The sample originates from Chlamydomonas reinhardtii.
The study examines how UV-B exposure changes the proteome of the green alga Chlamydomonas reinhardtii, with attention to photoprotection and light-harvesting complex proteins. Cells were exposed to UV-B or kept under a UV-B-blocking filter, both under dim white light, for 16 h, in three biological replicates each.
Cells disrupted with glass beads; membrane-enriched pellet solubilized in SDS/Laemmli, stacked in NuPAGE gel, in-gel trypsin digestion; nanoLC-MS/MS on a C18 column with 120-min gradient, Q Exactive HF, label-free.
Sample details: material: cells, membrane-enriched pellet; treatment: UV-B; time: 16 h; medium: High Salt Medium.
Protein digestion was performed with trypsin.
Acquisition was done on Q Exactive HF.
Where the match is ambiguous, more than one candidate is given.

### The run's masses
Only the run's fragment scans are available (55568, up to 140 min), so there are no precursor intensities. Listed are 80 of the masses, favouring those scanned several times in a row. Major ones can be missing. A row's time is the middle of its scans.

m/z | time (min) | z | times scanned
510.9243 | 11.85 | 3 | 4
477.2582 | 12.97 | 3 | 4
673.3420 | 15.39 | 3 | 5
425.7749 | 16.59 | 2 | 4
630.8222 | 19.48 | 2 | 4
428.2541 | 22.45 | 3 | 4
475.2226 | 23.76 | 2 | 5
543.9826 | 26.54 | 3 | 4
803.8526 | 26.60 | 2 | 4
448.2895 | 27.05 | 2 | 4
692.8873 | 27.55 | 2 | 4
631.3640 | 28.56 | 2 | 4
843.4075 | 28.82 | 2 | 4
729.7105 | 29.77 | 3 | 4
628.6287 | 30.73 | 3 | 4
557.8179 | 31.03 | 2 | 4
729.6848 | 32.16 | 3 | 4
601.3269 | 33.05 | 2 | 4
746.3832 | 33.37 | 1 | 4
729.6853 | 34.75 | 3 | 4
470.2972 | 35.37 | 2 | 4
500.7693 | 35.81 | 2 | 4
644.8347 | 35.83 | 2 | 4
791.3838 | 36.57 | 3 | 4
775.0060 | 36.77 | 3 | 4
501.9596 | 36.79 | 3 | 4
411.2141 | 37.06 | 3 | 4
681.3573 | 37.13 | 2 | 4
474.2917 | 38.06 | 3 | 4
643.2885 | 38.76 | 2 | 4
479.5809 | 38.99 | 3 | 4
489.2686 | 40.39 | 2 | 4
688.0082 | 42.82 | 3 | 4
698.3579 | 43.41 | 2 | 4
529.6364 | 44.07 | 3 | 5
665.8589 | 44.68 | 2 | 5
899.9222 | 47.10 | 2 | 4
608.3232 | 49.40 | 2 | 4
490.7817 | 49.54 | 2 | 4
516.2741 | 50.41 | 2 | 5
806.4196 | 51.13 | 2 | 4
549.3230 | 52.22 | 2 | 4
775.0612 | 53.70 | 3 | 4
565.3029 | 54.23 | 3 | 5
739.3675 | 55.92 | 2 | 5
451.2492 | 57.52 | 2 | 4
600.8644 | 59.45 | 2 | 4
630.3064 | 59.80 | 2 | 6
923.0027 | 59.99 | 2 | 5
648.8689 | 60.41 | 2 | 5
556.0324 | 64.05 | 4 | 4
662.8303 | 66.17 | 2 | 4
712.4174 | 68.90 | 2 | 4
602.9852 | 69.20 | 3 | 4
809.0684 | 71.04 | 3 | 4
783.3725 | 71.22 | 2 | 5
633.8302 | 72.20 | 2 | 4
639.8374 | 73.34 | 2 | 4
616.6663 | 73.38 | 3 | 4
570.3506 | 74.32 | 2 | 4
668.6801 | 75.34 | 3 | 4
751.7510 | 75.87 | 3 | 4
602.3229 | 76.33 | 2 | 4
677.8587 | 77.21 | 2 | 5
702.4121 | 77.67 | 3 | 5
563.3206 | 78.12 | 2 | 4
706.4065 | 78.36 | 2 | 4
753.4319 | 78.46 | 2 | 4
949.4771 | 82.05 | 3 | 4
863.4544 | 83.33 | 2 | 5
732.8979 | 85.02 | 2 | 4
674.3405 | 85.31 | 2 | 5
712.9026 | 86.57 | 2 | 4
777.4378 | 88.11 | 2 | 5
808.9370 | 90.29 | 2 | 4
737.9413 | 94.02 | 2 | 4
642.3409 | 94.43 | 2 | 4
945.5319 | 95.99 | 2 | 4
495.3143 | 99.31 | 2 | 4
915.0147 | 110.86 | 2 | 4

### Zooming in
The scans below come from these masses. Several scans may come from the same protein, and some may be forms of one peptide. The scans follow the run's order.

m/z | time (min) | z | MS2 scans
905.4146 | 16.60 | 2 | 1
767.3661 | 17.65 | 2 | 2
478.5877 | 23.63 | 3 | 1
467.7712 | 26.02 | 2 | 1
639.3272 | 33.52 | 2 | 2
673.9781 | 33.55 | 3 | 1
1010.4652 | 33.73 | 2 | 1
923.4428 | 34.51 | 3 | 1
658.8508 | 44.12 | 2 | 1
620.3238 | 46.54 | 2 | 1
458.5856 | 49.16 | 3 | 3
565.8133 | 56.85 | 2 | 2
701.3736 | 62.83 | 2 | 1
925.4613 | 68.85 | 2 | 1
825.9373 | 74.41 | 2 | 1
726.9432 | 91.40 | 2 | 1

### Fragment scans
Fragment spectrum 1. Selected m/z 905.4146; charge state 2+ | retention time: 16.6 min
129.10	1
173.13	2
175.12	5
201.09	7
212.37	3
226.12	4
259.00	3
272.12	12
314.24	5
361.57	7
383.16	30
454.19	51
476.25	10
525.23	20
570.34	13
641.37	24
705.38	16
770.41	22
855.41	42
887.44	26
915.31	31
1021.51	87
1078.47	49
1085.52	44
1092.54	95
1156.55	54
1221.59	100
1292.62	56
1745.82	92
Top hit: [-17.0265]-QAAEAAEAGGHEAAAGM[+15.9949]LR
Probability: 90%
Source protein: DUF924 domain-containing protein (CHLRE_07g329650v5, A0A2K3DJU8)
Ion assignments:
y1 175.12
y7 705.38
y11 1085.52
y12 1156.55
b4 383.16
b5 454.19
b6 525.23
y6-CH4SO 570.34
y7-CH4SO 641.37
y11-CH4SO 1021.51
y13-CH4SO 1221.59
a3 226.12
internal AAE 272.12

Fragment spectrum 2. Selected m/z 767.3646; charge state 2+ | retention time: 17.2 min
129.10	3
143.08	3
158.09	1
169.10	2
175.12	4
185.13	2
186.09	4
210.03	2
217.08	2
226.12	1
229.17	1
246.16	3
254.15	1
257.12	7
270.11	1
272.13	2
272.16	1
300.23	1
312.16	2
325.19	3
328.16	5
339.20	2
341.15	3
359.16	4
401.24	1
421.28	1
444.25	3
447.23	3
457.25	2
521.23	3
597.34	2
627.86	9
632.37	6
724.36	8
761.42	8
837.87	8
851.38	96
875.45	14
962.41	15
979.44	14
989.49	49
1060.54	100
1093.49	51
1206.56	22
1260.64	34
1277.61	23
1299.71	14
Top hit: NAAALNQPC[+57.0215]FGQSR
Probability: 99%
Source protein: Uncharacterized protein (CHLRE_10g447950v5, A8HZF9)
Ion assignments:
y1 175.12
y4 447.23
y7 851.38
y8 979.44
y9 1093.49
y10 1206.56
y11 1277.61
b2 186.09
b3 257.12
b4 328.16
y8-NH3 962.41
a2 158.09
internal AA 143.08
internal AL 185.13
internal QP 226.12

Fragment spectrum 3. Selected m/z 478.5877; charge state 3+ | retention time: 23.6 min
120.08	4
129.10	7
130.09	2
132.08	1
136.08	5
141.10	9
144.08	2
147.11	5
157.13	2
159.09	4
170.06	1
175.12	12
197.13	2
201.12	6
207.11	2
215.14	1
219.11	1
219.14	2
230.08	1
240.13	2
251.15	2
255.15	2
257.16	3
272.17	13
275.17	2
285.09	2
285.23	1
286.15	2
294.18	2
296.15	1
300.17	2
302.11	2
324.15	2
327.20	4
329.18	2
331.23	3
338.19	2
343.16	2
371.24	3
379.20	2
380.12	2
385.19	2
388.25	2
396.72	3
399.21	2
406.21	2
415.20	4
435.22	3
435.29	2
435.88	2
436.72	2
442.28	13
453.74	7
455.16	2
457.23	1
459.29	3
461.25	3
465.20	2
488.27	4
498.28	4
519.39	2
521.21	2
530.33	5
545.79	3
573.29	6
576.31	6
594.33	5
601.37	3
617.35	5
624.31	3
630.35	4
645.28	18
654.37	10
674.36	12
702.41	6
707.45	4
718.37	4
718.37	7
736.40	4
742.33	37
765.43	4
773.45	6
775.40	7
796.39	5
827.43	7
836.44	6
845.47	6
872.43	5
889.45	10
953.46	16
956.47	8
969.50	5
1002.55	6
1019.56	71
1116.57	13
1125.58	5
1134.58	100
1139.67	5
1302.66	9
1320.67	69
Top hit: LWDLNTGTTTRR
Probability: 99%
Source protein: Small ribosomal subunit protein RACK1 (GBLP, P25387)
Ion assignments:
y1 175.12
y7²⁺ 396.72
y8²⁺ 453.74
y9 1019.56
y10 1134.58
y11 1320.67
b2 300.17
b3 415.20
y6-NH3 674.36
y7-NH3 775.40
y8-NH3 889.45
y9-NH3 1002.55
y10-H2O 1116.57
y11-H2O 1302.66
b5-H2O 624.31
a2 272.17
internal WD 302.11
internal LNT 329.18
Imm-W 159.09

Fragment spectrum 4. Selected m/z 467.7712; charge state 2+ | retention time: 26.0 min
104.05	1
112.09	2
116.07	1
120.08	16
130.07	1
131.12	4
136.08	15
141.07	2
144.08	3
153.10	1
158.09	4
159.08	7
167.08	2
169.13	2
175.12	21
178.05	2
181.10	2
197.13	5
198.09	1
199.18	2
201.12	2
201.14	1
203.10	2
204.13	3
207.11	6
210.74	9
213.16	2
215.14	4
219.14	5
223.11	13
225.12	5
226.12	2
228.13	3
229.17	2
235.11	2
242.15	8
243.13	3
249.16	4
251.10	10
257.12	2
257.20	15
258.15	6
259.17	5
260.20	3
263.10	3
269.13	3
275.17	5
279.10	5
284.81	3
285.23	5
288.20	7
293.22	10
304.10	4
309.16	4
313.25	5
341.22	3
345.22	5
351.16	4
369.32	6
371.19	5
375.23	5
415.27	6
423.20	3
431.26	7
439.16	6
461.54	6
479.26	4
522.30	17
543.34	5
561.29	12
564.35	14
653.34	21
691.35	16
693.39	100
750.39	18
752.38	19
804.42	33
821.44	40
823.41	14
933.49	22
Top hit: LQELYLR
Probability: 99%
Source protein: Uncharacterized protein (CHLRE_07g317750v5, A0A2K3DIT5)
Ion assignments:
y1 175.12
y2 288.20
y4 564.35
y5 693.39
b2 242.15
y1-NH3 158.09
y6-NH3 804.42
b2-NH3 225.12
Imm-R-NH3 112.09
Imm-Y 136.08

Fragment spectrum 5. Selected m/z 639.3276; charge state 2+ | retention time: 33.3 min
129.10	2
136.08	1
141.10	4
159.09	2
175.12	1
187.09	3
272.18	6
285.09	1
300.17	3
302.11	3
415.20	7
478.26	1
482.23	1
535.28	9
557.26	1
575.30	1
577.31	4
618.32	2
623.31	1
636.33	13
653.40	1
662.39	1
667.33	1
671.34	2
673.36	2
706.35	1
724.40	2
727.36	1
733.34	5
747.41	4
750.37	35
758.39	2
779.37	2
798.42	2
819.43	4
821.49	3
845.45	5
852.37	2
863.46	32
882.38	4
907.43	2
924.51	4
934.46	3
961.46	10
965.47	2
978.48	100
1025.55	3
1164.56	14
Compared with scan 3, the neutral mass is about 156.10 Da lighter. Shared peaks include scan 3's b2, b3 and y1. Moved by the same mass: that scan's y9 to 863.46 (y8 here), y10 to 978.48 (y9 here), y11 to 1164.56 (y10 here).
Top hit: LWDLNTGTTTR
Probability: 99%
Source protein: Small ribosomal subunit protein RACK1 (GBLP, P25387)
Ion assignments:
y1 175.12
y4 478.26
y5 535.28
y6 636.33
y7 750.37
y8 863.46
y9 978.48
y10 1164.56
b2 300.17
b3 415.20
y6-H2O 618.32
y7-NH3 733.34
y8-H2O 845.45
y9-NH3 961.46
a2 272.18
internal WD 302.11
Imm-W 159.09

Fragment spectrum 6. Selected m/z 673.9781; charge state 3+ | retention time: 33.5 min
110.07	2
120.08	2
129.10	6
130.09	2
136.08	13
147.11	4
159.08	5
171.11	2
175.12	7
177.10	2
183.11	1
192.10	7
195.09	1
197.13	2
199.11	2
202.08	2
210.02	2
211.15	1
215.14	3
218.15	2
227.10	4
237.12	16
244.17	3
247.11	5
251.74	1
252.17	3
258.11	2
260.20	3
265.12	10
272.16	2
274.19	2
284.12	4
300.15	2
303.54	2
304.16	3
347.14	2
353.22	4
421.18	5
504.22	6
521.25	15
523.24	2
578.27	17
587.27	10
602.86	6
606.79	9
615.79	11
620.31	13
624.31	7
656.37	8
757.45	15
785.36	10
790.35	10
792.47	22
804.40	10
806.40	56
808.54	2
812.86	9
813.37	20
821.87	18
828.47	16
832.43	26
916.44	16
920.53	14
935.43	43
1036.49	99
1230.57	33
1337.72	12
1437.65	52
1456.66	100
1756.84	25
Top hit: YTIGEPEGHTEWVSC[+57.0215]VR
Probability: 99%
Source protein: Small ribosomal subunit protein RACK1 (GBLP, P25387)
Ion assignments:
y1 175.12
y2 274.19
y4 521.25
y5 620.31
y6 806.40
y7 935.43
y8 1036.49
y9²⁺ 587.27
y10 1230.57
y10²⁺ 615.79
y12 1456.66
y14²⁺ 821.87
b2 265.12
b7 790.35
y4-NH3 504.22
y9-H2O²⁺ 578.27
y10-H2O²⁺ 606.79
y14-H2O²⁺ 812.86
y14-NH3²⁺ 813.37
b2-H2O 247.11
a2 237.12
internal IG 171.11
internal GH 195.09
internal TI-H2O 197.13
internal EP-CO 199.11
internal TI 215.14
internal EP 227.10
internal TIG 272.16
internal GEP 284.12
internal IGE 300.15
internal VSC[+57.0215] 347.14
internal PEGH 421.18
Imm-H 110.07
Imm-Y 136.08

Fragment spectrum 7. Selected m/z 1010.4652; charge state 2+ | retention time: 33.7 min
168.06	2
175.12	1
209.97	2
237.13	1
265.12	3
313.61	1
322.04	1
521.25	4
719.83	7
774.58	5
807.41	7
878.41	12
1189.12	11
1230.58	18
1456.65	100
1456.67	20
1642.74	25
The same neutral mass as scan 6, in a different charge state and at about the same time. Recurring here: scan 6's b2, y1, y4, y10 and y12.
Top hit: YTIGEPEGHTEWVSC[+57.0215]VR
Probability: 90%
Source protein: Small ribosomal subunit protein RACK1 (GBLP, P25387)
Ion assignments:
y1 175.12
y4 521.25
y10 1230.58
y12 1456.67
y14 1642.74
y15²⁺ 878.41
b2 265.12
y12-H2O²⁺ 719.83
a2 237.13

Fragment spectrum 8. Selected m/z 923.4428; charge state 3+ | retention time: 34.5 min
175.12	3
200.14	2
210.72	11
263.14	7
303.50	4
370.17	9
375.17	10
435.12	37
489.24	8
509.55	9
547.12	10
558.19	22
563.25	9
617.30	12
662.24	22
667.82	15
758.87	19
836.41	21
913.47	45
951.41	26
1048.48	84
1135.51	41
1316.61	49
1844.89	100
Top hit: [+27.9949]-NNLVGHHGYVNTVTVSPDGSLC[+57.0215]ASGGK
Probability: 30%
Source protein: Small ribosomal subunit protein RACK1 (GBLP, P25387), if the peptide is right
Ion assignments:
y9 836.41
y10 951.41
y11 1048.48
y12 1135.51
b3 370.17
b11²⁺ 617.30
b12²⁺ 667.82
b12-H2O 1316.61
b14-H2O²⁺ 758.87
internal YV 263.14

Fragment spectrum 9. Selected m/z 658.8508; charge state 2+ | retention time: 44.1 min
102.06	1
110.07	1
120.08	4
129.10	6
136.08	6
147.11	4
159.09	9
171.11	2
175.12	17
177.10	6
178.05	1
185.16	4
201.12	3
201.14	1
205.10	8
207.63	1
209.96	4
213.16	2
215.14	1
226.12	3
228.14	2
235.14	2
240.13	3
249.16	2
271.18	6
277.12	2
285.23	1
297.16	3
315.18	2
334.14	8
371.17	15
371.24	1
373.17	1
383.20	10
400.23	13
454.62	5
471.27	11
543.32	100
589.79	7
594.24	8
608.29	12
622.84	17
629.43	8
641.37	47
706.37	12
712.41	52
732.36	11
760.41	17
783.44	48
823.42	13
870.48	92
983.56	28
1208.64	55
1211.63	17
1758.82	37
Top hit: GFELSAAGLAPQR
Probability: 99%
Source protein: MYND-type domain-containing protein (CHLRE_06g298600v5, A0A2K3DQT1)
Ion assignments:
y1 175.12
y3 400.23
y4 471.27
y6 641.37
y7 712.41
y8 783.44
y9 870.48
y10 983.56
b2 205.10
b3 334.14
y3-NH3 383.20
a2 177.10
internal GL 171.11
internal LS 201.12
internal PQ 226.12
internal FE 277.12
internal APQ 297.16
Imm-E 102.06
Imm-F 120.08

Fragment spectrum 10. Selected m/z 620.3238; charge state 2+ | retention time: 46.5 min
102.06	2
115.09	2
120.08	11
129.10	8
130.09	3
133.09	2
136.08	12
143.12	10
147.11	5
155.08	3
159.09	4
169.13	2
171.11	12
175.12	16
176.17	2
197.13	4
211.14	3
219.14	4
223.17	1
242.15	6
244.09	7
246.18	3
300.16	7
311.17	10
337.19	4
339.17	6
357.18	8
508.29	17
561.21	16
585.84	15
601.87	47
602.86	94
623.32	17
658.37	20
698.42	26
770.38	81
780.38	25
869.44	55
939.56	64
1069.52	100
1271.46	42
Top hit: AVAEVFDAVYR
Probability: 99%
Source protein: Selenoprotein O (CHLRE_02g108250v5, A0A2K3E2T3)
Ion assignments:
y1 175.12
y4 508.29
y5 623.32
y6 770.38
y7 869.44
y9 1069.52
b2 171.11
b3 242.15
a2 143.12
internal VAE 300.16
Imm-E 102.06
Imm-F 120.08
Imm-Y 136.08

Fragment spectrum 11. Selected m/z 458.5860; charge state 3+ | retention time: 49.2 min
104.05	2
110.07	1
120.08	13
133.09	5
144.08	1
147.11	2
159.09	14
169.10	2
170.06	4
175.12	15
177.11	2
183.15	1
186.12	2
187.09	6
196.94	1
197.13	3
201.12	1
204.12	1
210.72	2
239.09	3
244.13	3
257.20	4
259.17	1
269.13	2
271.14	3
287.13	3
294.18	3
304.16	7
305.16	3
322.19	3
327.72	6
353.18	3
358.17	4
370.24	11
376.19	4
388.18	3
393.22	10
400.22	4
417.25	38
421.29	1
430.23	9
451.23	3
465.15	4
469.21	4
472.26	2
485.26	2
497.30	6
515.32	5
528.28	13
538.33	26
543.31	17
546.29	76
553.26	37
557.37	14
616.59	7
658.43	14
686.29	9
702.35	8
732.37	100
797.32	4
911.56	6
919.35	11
Top hit: DKSVLVWELER
Probability: 99%
Source protein: Small ribosomal subunit protein RACK1 (GBLP, P25387)
Ion assignments:
y1 175.12
y2 304.16
y3 417.25
y4 546.29
y5 732.37
b2 244.13
b4 430.23
b5 543.31
y2-NH3 287.13
y3-NH3 400.22
y4-H2O 528.28
y5-NH3²⁺ 358.17
a5 515.32
Imm-W 159.09

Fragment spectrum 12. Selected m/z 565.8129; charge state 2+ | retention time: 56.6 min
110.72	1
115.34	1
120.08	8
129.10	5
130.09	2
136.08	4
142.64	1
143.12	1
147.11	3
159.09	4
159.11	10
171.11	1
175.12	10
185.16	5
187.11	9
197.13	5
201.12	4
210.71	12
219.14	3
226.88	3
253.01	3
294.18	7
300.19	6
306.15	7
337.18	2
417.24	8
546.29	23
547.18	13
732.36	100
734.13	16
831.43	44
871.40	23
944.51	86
Against scan 11, this peptide measures about 243.12 Da lighter. Shared peaks include scan 11's y1, y3, y4 and y5. Moved by the same mass: that scan's b4 to 187.11 (b2 here), b5 to 300.19 (b3 here).
Top hit: SVLVWELER
Probability: 99%
Source protein: Small ribosomal subunit protein RACK1 (GBLP, P25387)
Ion assignments:
y1 175.12
y3 417.24
y4 546.29
y5 732.36
y6 831.43
y7 944.51
b2 187.11
b3 300.19
a2 159.11
Imm-W 159.09

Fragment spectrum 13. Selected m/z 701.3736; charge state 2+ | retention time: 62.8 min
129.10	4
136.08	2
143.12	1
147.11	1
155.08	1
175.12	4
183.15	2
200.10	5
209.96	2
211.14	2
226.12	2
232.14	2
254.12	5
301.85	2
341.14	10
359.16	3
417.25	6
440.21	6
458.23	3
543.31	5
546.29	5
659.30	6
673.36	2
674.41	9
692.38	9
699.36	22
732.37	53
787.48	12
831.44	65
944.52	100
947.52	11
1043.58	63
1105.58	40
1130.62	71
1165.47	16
Relative to scan 11, this peptide measures about 28.00 Da heavier. Recurring here: scan 11's y1, y3, y4 and y5. Shifted by that mass: scan 11's b4 to 458.23.
Top hit: [+27.9949]-DKSVLVWELER
Probability: 70%
Competing matches: DK[+27.9949]SVLVWELER (15%)
Source protein: Small ribosomal subunit protein RACK1 (GBLP, P25387)
Ion assignments for the first candidate:
y1 175.12
y3 417.25
y4 546.29
y5 732.37
y6 831.44
y7 944.52
y8 1043.58
y9 1130.62
b3 359.16
b4 458.23
b2-H2O 254.12
b3-H2O 341.14
b4-H2O 440.21
prec-H2O²⁺ 692.38

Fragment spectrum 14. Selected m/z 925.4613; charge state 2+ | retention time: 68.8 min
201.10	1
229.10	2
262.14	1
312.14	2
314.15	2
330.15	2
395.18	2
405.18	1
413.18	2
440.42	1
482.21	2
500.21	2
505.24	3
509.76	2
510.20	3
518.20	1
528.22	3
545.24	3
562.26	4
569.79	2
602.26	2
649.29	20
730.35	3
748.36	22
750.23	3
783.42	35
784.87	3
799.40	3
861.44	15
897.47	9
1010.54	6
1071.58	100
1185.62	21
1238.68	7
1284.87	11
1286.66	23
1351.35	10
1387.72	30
Top hit: FSPMTTNPIIVSGGWDK
Probability: 99%
Source protein: Small ribosomal subunit protein RACK1 (GBLP, P25387)
Ion assignments:
y2 262.14
y4 505.24
y5 562.26
y6 649.29
y7 748.36
y8 861.44
y10 1071.58
y11 1185.62
y12 1286.66
y13 1387.72
y5-NH3 545.24
y7-H2O 730.35
y15-H2O²⁺ 799.40
b3-H2O 314.15
internal PM-CO 201.10
internal PM 229.10
internal PMT-H2O 312.14
internal PMT 330.15

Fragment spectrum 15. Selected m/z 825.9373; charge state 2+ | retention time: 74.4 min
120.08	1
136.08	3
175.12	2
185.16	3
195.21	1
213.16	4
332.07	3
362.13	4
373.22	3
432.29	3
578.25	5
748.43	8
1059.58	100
Top hit: VLYTDPVDYLVTPR
Probability: 90%
Source protein: Uncharacterized protein (CHLRE_06g268200v5, A0A2K3DN53)
Ion assignments:
y1 175.12
y3 373.22
y6 748.43
y9 1059.58
b2 213.16
a2 185.16
Imm-Y 136.08

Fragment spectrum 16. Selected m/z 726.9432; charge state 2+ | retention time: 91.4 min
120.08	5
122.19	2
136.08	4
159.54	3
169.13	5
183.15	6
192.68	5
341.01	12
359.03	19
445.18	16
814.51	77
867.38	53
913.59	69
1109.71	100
Top hit: ELTPVVTAIILAGR
Probability: 60%
Source protein: Uncharacterized protein (CHLRE_06g268200v5, A0A2K3DN53), if the peptide is right
Ion assignments:
y8 814.51
y9 913.59
y11 1109.71

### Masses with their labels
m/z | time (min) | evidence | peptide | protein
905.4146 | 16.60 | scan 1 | [-17.0265]-QAAEAAEAGGHEAAAGM[+15.9949]LR | DUF924 domain-containing protein (A0A2K3DJU8)
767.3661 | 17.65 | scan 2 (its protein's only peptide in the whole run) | NAAALNQPC[+57.0215]FGQSR | Uncharacterized protein (A8HZF9) (rests on one peptide)
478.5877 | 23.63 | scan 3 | LWDLNTGTTTRR | GBLP
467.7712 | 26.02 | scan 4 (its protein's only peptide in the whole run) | LQELYLR | Uncharacterized protein (A0A2K3DIT5) (rests on one peptide)
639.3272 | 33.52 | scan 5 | LWDLNTGTTTR | GBLP
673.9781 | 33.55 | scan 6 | YTIGEPEGHTEWVSC[+57.0215]VR | GBLP
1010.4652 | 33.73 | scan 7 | YTIGEPEGHTEWVSC[+57.0215]VR | GBLP
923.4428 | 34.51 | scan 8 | [+27.9949]-NNLVGHHGYVNTVTVSPDGSLC[+57.0215]ASGGK (only a guess) | GBLP, if the peptide is right
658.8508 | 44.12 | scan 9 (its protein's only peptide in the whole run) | GFELSAAGLAPQR | MYND-type domain-containing protein (A0A2K3DQT1) (rests on one peptide)
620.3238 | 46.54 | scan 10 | AVAEVFDAVYR | Selenoprotein O (A0A2K3E2T3)
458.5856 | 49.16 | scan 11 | DKSVLVWELER | GBLP
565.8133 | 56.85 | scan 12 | SVLVWELER | GBLP
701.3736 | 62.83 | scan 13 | [+27.9949]-DKSVLVWELER (site uncertain) | GBLP
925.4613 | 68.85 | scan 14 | FSPMTTNPIIVSGGWDK | GBLP
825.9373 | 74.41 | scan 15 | VLYTDPVDYLVTPR | Uncharacterized protein (A0A2K3DN53)
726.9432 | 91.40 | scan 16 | ELTPVVTAIILAGR (uncertain) | Uncharacterized protein (A0A2K3DN53), if the peptide is right

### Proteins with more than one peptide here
- Scans 3, 5, 6, 7, 11, 12, 13 and 14: 6 peptides of Small ribosomal subunit protein RACK1 (GBLP, P25387). These scans cover residues 38-48, 90-101 and 141-174 of its 318 residues. Scan 8 may belong here too.